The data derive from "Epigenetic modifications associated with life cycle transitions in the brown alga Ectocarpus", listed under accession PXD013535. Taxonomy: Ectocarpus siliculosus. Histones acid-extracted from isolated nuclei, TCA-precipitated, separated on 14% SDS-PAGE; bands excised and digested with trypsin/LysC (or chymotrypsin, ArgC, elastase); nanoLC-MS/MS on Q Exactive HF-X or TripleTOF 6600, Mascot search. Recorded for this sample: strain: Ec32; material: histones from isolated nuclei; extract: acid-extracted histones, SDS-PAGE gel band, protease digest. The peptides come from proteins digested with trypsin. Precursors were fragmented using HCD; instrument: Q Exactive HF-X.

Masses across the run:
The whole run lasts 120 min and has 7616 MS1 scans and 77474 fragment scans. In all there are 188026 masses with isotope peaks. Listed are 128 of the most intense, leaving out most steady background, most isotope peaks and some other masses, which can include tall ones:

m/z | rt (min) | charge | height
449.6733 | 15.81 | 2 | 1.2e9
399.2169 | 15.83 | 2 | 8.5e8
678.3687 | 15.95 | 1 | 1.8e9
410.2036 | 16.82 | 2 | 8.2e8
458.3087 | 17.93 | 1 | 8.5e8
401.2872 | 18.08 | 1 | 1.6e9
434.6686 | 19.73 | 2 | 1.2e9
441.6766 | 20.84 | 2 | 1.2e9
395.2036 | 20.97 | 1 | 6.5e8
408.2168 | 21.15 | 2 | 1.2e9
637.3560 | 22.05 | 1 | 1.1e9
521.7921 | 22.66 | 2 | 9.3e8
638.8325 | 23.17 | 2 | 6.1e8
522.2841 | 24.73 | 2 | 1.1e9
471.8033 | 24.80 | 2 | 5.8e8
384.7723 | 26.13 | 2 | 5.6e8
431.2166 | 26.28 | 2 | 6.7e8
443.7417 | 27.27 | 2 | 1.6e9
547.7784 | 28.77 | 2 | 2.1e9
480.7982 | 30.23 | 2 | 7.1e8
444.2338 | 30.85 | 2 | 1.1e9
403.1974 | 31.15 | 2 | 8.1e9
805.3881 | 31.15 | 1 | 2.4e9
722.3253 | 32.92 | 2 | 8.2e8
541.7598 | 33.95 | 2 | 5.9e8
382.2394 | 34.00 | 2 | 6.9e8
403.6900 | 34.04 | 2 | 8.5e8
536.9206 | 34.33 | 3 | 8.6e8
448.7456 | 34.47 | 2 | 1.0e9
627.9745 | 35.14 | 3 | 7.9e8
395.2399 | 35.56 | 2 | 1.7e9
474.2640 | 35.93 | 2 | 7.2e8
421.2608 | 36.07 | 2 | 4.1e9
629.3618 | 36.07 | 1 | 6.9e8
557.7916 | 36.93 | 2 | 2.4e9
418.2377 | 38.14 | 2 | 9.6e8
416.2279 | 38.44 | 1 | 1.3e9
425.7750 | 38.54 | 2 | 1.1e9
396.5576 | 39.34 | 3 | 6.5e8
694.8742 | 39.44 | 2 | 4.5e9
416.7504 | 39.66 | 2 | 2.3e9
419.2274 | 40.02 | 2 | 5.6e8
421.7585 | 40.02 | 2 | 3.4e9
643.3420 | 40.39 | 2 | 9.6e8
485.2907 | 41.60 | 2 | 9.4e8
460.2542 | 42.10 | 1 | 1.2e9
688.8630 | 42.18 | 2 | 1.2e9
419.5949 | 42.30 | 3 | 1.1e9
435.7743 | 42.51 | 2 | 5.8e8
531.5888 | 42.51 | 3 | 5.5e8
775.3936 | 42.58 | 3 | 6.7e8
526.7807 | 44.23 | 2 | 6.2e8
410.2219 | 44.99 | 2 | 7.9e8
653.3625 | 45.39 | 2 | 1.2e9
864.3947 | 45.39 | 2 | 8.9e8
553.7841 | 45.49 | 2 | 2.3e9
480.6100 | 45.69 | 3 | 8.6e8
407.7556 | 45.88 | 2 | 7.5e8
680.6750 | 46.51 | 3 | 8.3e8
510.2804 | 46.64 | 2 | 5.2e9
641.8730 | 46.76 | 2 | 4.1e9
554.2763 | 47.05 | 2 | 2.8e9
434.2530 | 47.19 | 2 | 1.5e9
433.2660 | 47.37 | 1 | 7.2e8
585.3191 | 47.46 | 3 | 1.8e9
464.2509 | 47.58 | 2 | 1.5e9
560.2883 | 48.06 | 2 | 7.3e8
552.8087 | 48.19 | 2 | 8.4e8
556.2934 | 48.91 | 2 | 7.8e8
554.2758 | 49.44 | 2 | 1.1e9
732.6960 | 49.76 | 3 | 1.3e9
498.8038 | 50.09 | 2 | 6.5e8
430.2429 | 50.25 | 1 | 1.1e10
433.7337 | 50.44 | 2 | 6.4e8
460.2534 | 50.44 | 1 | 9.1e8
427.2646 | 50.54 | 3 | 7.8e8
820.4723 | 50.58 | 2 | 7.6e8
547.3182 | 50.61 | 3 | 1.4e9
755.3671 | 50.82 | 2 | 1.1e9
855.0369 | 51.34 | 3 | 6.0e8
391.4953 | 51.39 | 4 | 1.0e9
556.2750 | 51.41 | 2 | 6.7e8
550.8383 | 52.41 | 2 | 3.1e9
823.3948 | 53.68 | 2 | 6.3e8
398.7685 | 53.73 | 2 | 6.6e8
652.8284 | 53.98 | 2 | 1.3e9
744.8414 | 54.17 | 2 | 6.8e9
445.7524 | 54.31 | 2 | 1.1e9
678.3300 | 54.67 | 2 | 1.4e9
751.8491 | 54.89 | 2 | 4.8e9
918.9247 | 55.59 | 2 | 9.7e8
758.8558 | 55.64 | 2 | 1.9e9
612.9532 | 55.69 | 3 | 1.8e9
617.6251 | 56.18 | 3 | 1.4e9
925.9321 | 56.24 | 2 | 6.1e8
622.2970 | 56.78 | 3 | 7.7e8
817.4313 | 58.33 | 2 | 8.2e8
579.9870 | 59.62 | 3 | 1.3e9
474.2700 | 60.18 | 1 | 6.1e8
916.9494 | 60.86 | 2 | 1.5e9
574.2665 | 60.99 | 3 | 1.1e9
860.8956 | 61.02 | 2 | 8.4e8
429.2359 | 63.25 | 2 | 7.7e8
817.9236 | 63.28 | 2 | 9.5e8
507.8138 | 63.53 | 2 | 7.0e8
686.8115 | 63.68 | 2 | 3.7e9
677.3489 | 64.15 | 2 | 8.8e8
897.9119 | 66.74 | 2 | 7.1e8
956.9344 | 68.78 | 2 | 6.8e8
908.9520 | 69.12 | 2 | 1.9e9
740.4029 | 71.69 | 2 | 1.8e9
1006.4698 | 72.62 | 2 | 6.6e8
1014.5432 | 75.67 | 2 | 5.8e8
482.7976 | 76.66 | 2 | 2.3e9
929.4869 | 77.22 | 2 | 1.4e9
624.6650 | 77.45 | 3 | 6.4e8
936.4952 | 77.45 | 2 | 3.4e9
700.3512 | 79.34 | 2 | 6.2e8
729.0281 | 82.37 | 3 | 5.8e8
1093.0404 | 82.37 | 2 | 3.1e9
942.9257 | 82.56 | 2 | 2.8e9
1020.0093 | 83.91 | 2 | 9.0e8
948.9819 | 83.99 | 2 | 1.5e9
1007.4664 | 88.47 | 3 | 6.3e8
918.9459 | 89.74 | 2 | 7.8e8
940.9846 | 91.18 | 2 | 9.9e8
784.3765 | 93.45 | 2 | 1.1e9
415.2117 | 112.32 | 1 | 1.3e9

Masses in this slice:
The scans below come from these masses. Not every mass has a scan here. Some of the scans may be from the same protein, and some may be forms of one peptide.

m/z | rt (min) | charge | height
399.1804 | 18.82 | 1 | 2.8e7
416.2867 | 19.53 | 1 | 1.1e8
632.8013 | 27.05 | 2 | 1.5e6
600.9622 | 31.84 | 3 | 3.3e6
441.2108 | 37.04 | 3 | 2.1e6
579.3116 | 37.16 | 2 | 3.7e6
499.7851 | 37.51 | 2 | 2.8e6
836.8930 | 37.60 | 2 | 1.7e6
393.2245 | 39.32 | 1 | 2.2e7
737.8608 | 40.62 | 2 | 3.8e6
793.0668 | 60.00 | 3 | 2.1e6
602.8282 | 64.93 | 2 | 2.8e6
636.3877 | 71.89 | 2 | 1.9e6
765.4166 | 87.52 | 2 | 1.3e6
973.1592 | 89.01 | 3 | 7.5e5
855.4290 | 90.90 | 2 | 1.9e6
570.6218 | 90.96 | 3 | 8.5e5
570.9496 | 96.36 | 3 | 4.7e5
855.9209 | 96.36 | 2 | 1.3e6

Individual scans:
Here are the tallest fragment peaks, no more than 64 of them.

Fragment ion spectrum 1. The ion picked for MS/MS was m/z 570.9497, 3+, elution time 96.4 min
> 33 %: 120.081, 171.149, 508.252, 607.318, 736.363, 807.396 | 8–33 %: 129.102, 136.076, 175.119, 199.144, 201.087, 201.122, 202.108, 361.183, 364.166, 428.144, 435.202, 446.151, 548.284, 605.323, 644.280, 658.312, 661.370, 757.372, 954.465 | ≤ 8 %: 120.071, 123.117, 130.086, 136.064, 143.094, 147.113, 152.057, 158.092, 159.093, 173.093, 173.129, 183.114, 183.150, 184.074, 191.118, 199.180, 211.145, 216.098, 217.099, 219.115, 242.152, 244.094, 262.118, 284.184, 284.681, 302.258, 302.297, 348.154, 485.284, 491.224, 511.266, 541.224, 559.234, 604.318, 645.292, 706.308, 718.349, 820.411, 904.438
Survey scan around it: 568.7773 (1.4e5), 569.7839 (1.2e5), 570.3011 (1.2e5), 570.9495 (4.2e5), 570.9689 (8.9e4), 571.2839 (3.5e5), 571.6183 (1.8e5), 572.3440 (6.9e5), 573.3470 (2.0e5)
Peptide candidates:
#1 VVN(deam)GASDLFAEVFGER, probability 0.90
Annotation: 120.081 [Imm-F]; 158.092 [y1-17]; 171.149 [a2]; 173.093 [internal AE-28]; 175.119 [y1]; 191.118 [internal FA-28]; 199.144 [b2]; 201.087 [internal AE]; 216.098 [internal GAS]; 219.115 [internal FA]; 244.094 [internal N(deam)GA]; 348.154 [internal FAE]; 361.183 [y3]; 491.224 [y4-17]; 508.252 [y4]; 607.318 [y5]; 644.280 [b7]; 718.349 [y6-18]; 736.363 [y6]; 757.372 [b8]; 807.396 [y7]; 904.438 [b9]; 954.465 [y8]

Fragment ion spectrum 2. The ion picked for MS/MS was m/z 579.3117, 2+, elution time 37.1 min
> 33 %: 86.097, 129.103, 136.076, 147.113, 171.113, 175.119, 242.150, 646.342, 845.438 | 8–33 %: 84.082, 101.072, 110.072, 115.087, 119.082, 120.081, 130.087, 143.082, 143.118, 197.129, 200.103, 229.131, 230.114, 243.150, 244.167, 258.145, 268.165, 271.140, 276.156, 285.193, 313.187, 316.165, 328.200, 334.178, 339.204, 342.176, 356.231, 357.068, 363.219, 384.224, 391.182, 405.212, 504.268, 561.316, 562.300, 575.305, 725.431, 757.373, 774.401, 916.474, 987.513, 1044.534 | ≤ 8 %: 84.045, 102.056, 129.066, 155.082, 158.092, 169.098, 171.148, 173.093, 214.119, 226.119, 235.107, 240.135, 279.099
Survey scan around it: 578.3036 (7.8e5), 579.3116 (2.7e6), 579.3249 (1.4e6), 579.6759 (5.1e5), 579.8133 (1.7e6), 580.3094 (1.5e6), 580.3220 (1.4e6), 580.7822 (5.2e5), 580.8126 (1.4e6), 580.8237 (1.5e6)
Peptide candidates:
#1 LGAAAQAALDEK, probability 0.99
Annotation: 84.045 [Imm-E-18]; 84.082 [Imm-K-17]; 86.097 [Imm-L/I]; 101.072 [Imm-Q]; 102.056 [Imm-E]; 115.087 [internal AA-28]; 129.066 [internal GA]; 129.103 [y1-18]; 130.087 [y1-17]; 143.082 [internal AA]; 143.118 [a2]; 147.113 [y1]; 171.113 [b2]; 200.103 [internal AQ]; 214.119 [internal AAA]; 242.150 [b3]; 258.145 [y2-18]; 271.140 [internal AAQ]; 276.156 [y2]; 285.193 [a4]; 313.187 [b4]; 342.176 [internal AAAQ]; 356.231 [a5]; 384.224 [b5]; 391.182 [y3]; 504.268 [y4]; 575.305 [y5]; 646.342 [y6]; 757.373 [y7-17]; 774.401 [y7]; 845.438 [y8]; 916.474 [y9]; 987.513 [y10]; 1044.534 [y11]

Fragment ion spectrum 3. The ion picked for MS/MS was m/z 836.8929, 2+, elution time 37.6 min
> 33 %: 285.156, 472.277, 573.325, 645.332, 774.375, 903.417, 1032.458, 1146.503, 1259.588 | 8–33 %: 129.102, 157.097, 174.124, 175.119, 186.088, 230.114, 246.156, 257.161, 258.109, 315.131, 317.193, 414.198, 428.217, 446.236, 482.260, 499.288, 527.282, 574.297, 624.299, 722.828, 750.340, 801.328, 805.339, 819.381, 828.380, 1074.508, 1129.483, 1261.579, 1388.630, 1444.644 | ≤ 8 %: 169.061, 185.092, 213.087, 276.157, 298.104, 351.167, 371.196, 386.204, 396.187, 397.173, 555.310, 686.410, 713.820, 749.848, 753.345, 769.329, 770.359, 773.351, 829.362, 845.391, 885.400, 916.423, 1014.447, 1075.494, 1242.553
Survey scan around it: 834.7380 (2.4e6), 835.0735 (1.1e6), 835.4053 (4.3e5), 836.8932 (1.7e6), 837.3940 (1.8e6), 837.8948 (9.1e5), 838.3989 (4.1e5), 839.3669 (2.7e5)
Peptide candidates:
#1 VGQELNEEEAQEAAR, probability 0.99
Annotation: 129.102 [a2]; 157.097 [b2]; 175.119 [y1]; 186.088 [internal GQ]; 230.114 [internal QE-28]; 246.156 [y2]; 257.161 [a3]; 258.109 [internal QE]; 285.156 [b3]; 315.131 [internal GQE]; 317.193 [y3]; 386.204 [a4]; 396.187 [b4-18]; 397.173 [b4-17]; 414.198 [b4]; 428.217 [internal GQEL]; 446.236 [y4]; 499.288 [a5]; 527.282 [b5]; 574.297 [y5]; 624.299 [b6-17]; 645.332 [y6]; 749.848 [y13-18(2+)]; 750.340 [y13-17(2+)]; 753.345 [b7-17]; 774.375 [y7]; 828.380 [p-17(2+)]; 885.400 [y8-18]; 903.417 [y8]; 1014.447 [y9-18]; 1032.458 [y9]; 1129.483 [y10-17]; 1146.503 [y10]; 1242.553 [y11-17]; 1259.588 [y11]; 1388.630 [y12]

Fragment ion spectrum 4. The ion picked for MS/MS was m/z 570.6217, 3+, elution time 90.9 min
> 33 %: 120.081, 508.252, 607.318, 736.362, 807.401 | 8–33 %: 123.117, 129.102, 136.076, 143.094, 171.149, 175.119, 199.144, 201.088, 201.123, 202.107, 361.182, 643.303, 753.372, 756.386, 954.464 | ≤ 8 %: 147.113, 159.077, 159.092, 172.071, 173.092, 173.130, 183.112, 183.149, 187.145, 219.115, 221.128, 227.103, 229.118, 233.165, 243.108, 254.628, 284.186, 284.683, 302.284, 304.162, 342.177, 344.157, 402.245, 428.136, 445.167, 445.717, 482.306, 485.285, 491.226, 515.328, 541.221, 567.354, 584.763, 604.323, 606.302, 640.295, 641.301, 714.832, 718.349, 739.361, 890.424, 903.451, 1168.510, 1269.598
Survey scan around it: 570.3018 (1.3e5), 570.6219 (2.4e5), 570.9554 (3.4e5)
Against scan 1, this peptide measures about 0.98 Da lighter. Recurring here: that scan's b2, y1, y3, y4, y5, y6, y7 and y8. Shifted by that mass: that scan's b7 to 643.303, b8 to 756.386, b9 to 903.451.
Peptide candidates:
#1 VVNGASDLFAEVFGER, probability 0.99
Annotation: 120.081 [Imm-F]; 159.077 [internal AS]; 171.149 [a2]; 172.071 [internal NG]; 173.092 [internal AE-28]; 175.119 [y1]; 199.144 [b2]; 201.088 [internal AE]; 201.123 [internal DL-28]; 219.115 [internal FA]; 229.118 [internal DL]; 243.108 [internal NGA]; 254.628 [y4(2+)]; 304.162 [y2]; 342.177 [internal VNGA]; 344.157 [y3-17]; 361.182 [y3]; 491.226 [y4-17]; 508.252 [y4]; 607.318 [y5]; 643.303 [b7]; 718.349 [y6-18]; 736.362 [y6]; 739.361 [b8-17]; 756.386 [b8]; 807.401 [y7]; 903.451 [b9]; 954.464 [y8]; 1269.598 [y11]

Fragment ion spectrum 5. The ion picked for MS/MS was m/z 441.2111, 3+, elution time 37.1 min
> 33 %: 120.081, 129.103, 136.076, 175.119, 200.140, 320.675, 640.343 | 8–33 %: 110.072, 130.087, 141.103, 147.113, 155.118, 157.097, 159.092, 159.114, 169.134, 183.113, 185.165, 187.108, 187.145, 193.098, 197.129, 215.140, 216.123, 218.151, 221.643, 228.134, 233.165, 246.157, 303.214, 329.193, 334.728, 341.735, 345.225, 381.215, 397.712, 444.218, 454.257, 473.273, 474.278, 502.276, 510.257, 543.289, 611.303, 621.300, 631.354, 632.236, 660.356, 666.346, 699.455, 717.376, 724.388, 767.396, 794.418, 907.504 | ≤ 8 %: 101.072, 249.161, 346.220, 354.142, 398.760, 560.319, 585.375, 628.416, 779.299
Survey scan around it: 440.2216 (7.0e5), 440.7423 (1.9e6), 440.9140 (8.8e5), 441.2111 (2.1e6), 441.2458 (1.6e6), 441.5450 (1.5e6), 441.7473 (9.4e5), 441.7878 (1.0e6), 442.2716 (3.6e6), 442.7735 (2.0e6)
Peptide candidates: unknown

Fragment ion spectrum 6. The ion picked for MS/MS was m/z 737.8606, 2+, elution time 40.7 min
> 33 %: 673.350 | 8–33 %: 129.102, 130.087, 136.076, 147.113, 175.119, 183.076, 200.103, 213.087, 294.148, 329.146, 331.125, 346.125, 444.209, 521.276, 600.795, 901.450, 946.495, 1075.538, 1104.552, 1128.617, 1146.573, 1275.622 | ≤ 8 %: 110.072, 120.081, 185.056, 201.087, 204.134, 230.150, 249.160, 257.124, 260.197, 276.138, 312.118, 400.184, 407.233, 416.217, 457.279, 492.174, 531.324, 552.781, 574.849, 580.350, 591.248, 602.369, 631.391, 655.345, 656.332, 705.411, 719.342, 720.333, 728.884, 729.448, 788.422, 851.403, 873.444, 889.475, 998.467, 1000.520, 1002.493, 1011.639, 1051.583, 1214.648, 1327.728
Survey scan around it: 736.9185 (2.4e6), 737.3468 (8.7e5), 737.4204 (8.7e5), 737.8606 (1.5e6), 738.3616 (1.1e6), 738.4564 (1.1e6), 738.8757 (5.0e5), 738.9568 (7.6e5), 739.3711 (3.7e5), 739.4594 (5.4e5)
Peptide candidates:
#1 AQEAEGTDAAAALTR, probability 0.99
Annotation: 175.119 [y1]; 183.076 [b2-17]; 200.103 [b2]; 312.118 [b3-17]; 329.146 [b3]; 400.184 [b4]; 531.324 [y5]; 788.422 [y8]; 889.475 [y9]; 946.495 [y10]; 1075.538 [y11]; 1146.573 [y12]; 1275.622 [y13]

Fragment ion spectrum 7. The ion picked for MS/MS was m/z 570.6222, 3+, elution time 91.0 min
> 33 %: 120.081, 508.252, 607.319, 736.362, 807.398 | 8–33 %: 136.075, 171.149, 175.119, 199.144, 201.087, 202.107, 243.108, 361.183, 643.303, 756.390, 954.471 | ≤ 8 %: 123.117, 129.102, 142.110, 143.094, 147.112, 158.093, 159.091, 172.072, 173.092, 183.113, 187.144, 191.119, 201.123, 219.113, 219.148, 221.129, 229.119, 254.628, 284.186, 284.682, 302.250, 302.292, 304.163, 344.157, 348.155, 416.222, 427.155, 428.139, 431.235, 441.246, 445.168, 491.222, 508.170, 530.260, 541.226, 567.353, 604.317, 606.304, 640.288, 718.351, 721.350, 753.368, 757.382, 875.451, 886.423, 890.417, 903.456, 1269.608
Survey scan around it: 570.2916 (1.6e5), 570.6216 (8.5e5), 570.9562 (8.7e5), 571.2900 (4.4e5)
Same precursor as scan 4 and at about the same time. Recurring here: scan 4's y3, y4, y4(2+), y5, y6, y7, y8 and y11.
Peptide candidates:
#1 VVNGASDLFAEVFGER, probability 0.99
Annotation: 120.081 [Imm-F]; 158.093 [y1-17]; 171.149 [a2]; 172.072 [internal NG]; 173.092 [internal AE-28]; 175.119 [y1]; 191.119 [internal FA-28]; 199.144 [b2]; 201.087 [internal AE]; 201.123 [internal DL-28]; 219.113 [internal FA]; 229.119 [internal DL]; 243.108 [internal NGA]; 254.628 [y4(2+)]; 304.163 [y2]; 344.157 [y3-17]; 348.155 [internal FAE]; 361.183 [y3]; 441.246 [b5]; 491.222 [y4-17]; 508.252 [y4]; 607.319 [y5]; 643.303 [b7]; 718.351 [y6-18]; 736.362 [y6]; 756.390 [b8]; 807.398 [y7]; 886.423 [b9-17]; 903.456 [b9]; 954.471 [y8]; 1269.608 [y11]

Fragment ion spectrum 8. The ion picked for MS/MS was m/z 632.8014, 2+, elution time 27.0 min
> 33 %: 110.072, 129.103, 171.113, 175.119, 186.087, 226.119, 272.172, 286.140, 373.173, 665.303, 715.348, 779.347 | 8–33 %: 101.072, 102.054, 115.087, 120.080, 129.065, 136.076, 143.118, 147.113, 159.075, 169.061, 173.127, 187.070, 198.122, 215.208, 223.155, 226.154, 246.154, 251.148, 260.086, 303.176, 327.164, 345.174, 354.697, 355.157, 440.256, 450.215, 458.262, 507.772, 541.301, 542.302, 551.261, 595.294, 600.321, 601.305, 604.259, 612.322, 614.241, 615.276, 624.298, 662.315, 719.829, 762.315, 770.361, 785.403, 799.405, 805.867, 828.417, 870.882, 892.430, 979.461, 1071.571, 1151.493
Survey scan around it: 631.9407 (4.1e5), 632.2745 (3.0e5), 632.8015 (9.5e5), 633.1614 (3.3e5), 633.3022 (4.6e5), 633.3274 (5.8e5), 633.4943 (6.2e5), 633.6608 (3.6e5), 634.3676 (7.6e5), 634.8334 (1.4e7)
Peptide candidates:
#1 LGDSINNTM(ox)QR, probability 0.99
Annotation: 101.072 [Imm-Q]; 143.118 [a2]; 171.113 [b2]; 175.119 [y1]; 260.086 [internal GDS]; 286.140 [b3]; 303.176 [y2]; 345.174 [a4]; 355.157 [b4-18]; 373.173 [b4]; 450.215 [y3]; 551.261 [y4]; 601.305 [y5-64]; 665.303 [y5]; 715.348 [y6-64]; 762.315 [y6-17]; 779.347 [y6]; 892.430 [y7]; 979.461 [y8]

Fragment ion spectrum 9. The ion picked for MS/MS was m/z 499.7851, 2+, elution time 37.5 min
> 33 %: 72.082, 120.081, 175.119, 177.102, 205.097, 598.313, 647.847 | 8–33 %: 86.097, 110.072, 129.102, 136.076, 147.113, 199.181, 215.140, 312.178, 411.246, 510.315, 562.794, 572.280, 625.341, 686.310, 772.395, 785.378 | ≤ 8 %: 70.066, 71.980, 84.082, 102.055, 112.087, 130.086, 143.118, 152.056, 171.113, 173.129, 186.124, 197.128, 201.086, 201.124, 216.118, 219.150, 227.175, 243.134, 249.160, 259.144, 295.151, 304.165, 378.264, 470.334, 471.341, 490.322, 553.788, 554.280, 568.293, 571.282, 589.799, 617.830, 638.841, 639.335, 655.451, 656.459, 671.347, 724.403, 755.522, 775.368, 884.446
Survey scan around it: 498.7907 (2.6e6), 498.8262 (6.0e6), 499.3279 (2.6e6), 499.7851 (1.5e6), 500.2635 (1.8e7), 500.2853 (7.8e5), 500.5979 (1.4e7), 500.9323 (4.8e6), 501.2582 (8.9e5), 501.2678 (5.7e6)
Peptide candidates:
#1 ILTVGNPER, probability 0.99
Annotation: 70.066 [Imm-P]; 72.082 [Imm-V]; 86.097 [Imm-L/I]; 102.055 [Imm-E]; 112.087 [Imm-R-17]; 175.119 [y1]; 199.181 [a2]; 227.175 [b2]; 304.165 [y2]; 572.280 [y5]; 671.347 [y6]; 772.395 [y7]

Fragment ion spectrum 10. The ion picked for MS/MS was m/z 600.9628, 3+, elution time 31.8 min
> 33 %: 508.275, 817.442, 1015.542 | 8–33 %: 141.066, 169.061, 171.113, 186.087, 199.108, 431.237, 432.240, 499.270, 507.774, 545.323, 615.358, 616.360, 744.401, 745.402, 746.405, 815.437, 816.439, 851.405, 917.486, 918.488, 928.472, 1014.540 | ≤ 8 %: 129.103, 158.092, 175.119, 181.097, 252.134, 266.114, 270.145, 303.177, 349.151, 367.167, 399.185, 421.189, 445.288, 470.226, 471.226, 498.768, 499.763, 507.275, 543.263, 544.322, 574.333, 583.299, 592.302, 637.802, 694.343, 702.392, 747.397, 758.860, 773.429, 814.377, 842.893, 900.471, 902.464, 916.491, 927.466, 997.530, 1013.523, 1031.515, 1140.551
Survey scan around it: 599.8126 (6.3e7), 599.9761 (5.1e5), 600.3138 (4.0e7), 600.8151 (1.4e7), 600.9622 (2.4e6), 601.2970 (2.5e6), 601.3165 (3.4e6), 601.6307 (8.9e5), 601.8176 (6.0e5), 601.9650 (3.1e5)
Relative to scan 3, the neutral mass is about 128.10 Da heavier. Shifted by that mass: scan 3's y3 to 445.288 (y4 here), y4 to 574.333 (y5 here), y5 to 702.392 (y6 here), y6 to 773.429 (y7 here), y7 to 902.464 (y8 here).
Peptide candidates:
#1 VGQELNEEEAQEAARK, probability 0.90
Annotation: 129.103 [a2]; 445.288 [y4]; 574.333 [y5]; 637.802 [y11(2+)]; 694.343 [y12(2+)]; 702.392 [y6]; 758.860 [y13(2+)]; 773.429 [y7]; 814.377 [y14-17(2+)]; 842.893 [y15-17(2+)]; 851.405 [y15(2+)]; 902.464 [y8]; 1031.515 [y9]
Likely also present: ANPTAEALQQR (2+, m/z 599.81): 175.119 [y1]; 186.087 [b2]; 303.177 [y2]; 431.237 [y3]; 544.322 [y4]; 615.358 [y5]; 744.401 [y6]; 815.437 [y7]

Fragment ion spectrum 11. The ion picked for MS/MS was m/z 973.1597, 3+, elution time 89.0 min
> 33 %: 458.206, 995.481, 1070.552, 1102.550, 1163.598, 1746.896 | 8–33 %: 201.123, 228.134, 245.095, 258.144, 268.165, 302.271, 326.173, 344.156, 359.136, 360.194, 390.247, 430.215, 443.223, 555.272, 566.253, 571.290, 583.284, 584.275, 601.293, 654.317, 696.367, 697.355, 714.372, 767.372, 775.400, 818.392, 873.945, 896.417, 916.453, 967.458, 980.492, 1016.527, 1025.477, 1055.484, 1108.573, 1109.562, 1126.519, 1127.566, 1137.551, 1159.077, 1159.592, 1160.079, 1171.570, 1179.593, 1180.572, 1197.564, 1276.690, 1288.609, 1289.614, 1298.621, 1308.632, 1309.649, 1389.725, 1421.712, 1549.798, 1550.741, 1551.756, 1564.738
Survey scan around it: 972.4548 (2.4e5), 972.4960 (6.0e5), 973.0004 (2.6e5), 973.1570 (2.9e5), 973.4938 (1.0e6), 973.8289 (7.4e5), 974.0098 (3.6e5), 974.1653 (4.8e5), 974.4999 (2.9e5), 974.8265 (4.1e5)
Peptide candidates:
#1 SAVGTNALPM(ox)NVPVEIEAIVEFDDSRK, probability 0.99
Annotation: 228.134 [internal AVG]; 245.095 [internal PM(ox)]; 258.144 [b3]; 344.156 [internal GTNA]; 359.136 [internal PM(ox)N]; 390.247 [y3]; 458.206 [internal PM(ox)NV]; 583.284 [b7-18]; 584.275 [b7-17]; 601.293 [b7]; 696.367 [b8-18]; 697.355 [b8-17]; 714.372 [b8]; 767.372 [y6]; 873.945 [y15(2+)]; 896.417 [y7]; 980.492 [y17(2+)]; 995.481 [y8]; 1055.484 [b11-17]; 1070.552 [y19-64(2+)]; 1102.550 [y19(2+)]; 1108.573 [y9]; 1159.077 [y20(2+)]; 1171.570 [b12]; 1179.593 [y10]; 1308.632 [y11]; 1421.712 [y12]; 1550.741 [y13]; 1551.756 [y13 M+1]; 1746.896 [y15]

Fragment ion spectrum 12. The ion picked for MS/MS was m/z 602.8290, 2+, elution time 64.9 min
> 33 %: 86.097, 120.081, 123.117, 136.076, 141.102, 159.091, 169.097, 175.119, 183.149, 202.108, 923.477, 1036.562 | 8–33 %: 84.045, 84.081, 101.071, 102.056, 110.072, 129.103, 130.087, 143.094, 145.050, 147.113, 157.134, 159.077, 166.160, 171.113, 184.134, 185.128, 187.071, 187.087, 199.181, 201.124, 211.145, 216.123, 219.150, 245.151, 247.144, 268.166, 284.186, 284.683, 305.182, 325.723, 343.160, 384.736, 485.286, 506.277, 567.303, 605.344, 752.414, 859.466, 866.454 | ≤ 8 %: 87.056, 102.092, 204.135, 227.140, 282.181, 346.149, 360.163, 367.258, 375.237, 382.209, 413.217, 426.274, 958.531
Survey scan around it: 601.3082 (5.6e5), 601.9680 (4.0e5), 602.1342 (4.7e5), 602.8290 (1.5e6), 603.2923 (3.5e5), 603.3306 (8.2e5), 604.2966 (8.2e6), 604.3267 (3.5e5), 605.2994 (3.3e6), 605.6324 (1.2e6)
Peptide candidates:
#1 APLGNFVMTVR, probability 0.99
Annotation: 86.097 [Imm-L/I]; 87.056 [Imm-N]; 120.081 [Imm-F]; 141.102 [a2]; 169.097 [b2]; 175.119 [y1]; 268.166 [internal PLG]; 282.181 [b3]; 375.237 [y3]; 382.209 [internal PLGN]; 506.277 [y4]; 605.344 [y5]; 752.414 [y6]; 866.454 [y7]; 923.477 [y8]; 1036.562 [y9]

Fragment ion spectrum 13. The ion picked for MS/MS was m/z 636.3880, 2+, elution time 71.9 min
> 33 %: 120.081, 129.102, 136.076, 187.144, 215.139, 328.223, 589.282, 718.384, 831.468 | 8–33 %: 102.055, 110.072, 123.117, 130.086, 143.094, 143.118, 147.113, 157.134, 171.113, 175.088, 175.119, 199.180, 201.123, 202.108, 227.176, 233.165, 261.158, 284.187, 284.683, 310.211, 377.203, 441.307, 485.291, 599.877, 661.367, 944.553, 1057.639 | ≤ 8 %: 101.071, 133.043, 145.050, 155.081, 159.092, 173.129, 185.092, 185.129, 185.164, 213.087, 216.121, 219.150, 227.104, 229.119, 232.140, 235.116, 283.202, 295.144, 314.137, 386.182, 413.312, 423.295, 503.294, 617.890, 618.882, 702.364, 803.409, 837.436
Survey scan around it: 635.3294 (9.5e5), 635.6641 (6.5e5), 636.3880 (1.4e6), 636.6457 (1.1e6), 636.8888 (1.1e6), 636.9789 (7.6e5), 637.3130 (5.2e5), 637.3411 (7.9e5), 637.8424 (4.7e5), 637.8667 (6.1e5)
Peptide candidates:
#1 TLLILGGTGTLGR, probability 0.99
Annotation: 143.118 [internal LG-28]; 171.113 [internal LG]; 175.119 [y1]; 187.144 [a2]; 199.180 [internal LL-28]; 215.139 [b2]; 227.176 [internal LL]; 232.140 [y2]; 310.211 [b3-18]; 328.223 [b3]; 413.312 [a4]; 423.295 [b4-18]; 441.307 [b4]; 503.294 [y5]; 661.367 [y7]; 718.384 [y8]; 831.468 [y9]; 944.553 [y10]; 1057.639 [y11]
Likely also present: LFTFHADIC(cam)TLPDTEK (3+, m/z 636.65): 147.113 [y1]; 261.158 [b2]; 377.203 [y3]; 589.282 [y5]; 702.364 [y6]; 803.409 [y7]

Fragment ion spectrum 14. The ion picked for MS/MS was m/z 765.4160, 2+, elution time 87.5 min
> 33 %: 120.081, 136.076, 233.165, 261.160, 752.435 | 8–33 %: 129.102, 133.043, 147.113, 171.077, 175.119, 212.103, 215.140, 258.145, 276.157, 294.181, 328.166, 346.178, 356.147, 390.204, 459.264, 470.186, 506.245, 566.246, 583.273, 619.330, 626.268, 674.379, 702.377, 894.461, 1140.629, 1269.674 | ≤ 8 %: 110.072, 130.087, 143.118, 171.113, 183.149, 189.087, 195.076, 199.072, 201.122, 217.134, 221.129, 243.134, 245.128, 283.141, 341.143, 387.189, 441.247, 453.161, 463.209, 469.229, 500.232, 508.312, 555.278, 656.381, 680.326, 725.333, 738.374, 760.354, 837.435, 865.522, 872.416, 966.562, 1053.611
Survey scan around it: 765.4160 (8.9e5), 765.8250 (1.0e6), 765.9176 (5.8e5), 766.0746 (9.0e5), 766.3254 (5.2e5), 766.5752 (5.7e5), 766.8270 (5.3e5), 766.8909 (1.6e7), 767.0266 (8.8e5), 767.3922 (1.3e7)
Peptide candidates:
#1 FIESSTIPFTIFK, probability 0.99
Annotation: 120.081 [Imm-F]; 129.102 [y1-18]; 130.087 [y1-17]; 147.113 [y1]; 171.077 [internal ST-18]; 189.087 [internal ST]; 215.140 [internal TI]; 217.134 [internal PF-28]; 233.165 [a2]; 243.134 [internal IE]; 245.128 [internal PF]; 261.160 [b2]; 294.181 [y2]; 328.166 [internal PFT-18]; 346.178 [internal PFT]; 390.204 [b3]; 508.312 [y4]; 752.435 [y6]; 865.522 [y7]; 966.562 [y8]; 1053.611 [y9]; 1140.629 [y10]; 1269.674 [y11]

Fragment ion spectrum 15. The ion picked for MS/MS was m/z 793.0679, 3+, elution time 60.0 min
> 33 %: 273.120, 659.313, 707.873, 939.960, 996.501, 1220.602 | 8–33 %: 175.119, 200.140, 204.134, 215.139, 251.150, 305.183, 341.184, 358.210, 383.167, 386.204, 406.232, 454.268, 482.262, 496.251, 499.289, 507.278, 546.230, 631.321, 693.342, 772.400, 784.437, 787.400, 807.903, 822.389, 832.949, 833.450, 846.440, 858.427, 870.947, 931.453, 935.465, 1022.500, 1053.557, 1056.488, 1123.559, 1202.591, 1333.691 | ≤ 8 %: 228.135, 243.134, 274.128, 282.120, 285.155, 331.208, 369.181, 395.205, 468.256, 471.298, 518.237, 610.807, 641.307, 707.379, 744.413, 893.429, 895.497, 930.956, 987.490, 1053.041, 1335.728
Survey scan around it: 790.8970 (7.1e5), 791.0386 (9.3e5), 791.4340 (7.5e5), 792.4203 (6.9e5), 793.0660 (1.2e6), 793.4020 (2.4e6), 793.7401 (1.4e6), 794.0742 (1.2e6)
Peptide candidates:
#1 TGNLLYTSGHLPTSLEGETTTGK, probability 0.99
Annotation: 200.140 [internal NL-28]; 204.134 [y2]; 215.139 [internal LE-28]; 228.135 [internal NL]; 243.134 [internal LE]; 251.150 [internal HL]; 273.120 [b3]; 282.120 [internal SGH]; 285.155 [internal GNL]; 305.183 [y3]; 358.210 [a4]; 369.181 [b4-17]; 383.167 [internal TSGH]; 386.204 [b4]; 395.205 [internal SGHL]; 406.232 [y4]; 482.262 [b5-17]; 499.289 [b5]; 507.278 [y5]; 610.807 [y12(2+)]; 693.342 [y7]; 787.400 [p-17(3+)]; 807.903 [y16(2+)]; 822.389 [y8]; 858.427 [y17(2+)]; 930.956 [y18-18(2+)]; 931.453 [y18-17(2+)]; 935.465 [y9]; 939.960 [y18(2+)]; 987.490 [y19-18(2+)]; 996.501 [y19(2+)]; 1022.500 [y10]; 1053.041 [y20(2+)]; 1123.559 [y11]; 1202.591 [y12-18]; 1220.602 [y12]; 1333.691 [y13]

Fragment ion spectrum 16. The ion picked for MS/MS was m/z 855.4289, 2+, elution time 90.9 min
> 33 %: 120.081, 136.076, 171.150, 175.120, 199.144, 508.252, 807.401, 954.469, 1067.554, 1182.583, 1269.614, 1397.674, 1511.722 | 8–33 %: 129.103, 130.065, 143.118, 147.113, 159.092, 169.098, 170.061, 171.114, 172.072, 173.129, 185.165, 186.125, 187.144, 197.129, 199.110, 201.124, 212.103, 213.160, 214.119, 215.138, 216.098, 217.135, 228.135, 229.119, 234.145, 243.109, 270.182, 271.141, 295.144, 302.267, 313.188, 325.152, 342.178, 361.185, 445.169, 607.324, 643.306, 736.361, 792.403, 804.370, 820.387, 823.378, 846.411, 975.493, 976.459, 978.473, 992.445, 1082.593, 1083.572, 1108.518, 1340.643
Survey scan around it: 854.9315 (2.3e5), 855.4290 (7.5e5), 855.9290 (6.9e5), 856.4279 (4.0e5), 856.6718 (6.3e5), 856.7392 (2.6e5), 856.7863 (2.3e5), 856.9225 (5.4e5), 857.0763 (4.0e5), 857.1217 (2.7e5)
Same neutral mass as scan 4, in a different charge state and at about the same time. Shared peaks include scan 4's y1, y3, y4, y5, y6, y7, y8 and y11.
Peptide candidates:
#1 VVNGASDLFAEVFGER, probability 0.99
Annotation: 120.081 [Imm-F]; 171.150 [a2]; 172.072 [internal NG]; 175.120 [y1]; 186.125 [internal VN-28]; 199.144 [b2]; 201.124 [internal DL-28]; 214.119 [internal VN]; 216.098 [internal GAS]; 229.119 [internal DL]; 243.109 [internal NGA]; 271.141 [internal VNG]; 313.188 [b3]; 342.178 [internal VNGA]; 361.185 [y3]; 508.252 [y4]; 607.324 [y5]; 643.306 [b7]; 736.361 [y6]; 807.401 [y7]; 954.469 [y8]; 1067.554 [y9]; 1182.583 [y10]; 1269.614 [y11]; 1340.643 [y12]; 1397.674 [y13]; 1511.722 [y14]

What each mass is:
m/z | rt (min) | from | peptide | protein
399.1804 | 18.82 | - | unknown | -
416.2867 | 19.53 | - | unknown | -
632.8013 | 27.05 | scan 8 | LGDSINNTM(ox)QR | Uncharacterized protein (D7FSF0)
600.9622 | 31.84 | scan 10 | VGQELNEEEAQEAARK | Translation Initiation Inhibitor (D8LRH0)
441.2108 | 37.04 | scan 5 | unknown | -
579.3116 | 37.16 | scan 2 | LGAAAQAALDEK | Uncharacterized protein (D7FSF0)
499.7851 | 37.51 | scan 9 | ILTVGNPER | Uncharacterized protein (D7FSF0)
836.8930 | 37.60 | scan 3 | VGQELNEEEAQEAAR | Translation Initiation Inhibitor (D8LRH0)
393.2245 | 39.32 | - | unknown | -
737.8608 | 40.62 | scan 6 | AQEAEGTDAAAALTR | Uncharacterized protein (D7FSF0)
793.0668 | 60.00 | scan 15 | TGNLLYTSGHLPTSLEGETTTGK | Translation Initiation Inhibitor (D8LRH0)
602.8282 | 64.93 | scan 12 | APLGNFVMTVR | Translation Initiation Inhibitor (D8LRH0)
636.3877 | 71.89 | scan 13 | TLLILGGTGTLGR | ycf39
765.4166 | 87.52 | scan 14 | FIESSTIPFTIFK | ycf39
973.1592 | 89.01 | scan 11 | SAVGTNALPM(ox)NVPVEIEAIVEFDDSRK | Translation Initiation Inhibitor (D8LRH0)
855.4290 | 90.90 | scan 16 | VVNGASDLFAEVFGER | Translation Initiation Inhibitor (D8LRH0)
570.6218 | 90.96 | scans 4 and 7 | VVNGASDLFAEVFGER | Translation Initiation Inhibitor (D8LRH0)
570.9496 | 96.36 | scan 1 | VVN(deam)GASDLFAEVFGER | Translation Initiation Inhibitor (D8LRH0)
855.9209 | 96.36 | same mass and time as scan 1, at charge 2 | VVN(deam)GASDLFAEVFGER | Translation Initiation Inhibitor (D8LRH0)

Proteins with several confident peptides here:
- Scans 1, 3, 4, 7, 10, 11, 12, 15 and 16: 6 peptides of Translation Initiation Inhibitor (Esi_0066_0076, D8LRH0). These scans cover residues 37-86, 127-142 and 148-174 of its 186 residues.
- Scans 2, 6, 8 and 9: 4 peptides of Uncharacterized protein (Esi_0232_0045, D7FSF0). These scans cover residues 83-108, 120-128 and 172-183 of its 345 residues.
- Scans 13 and 14: 2 peptides of Uncharacterized protein ycf39 (ycf39, D1J6Z7). These scans cover residues 2-14 and 131-143 of its 319 residues.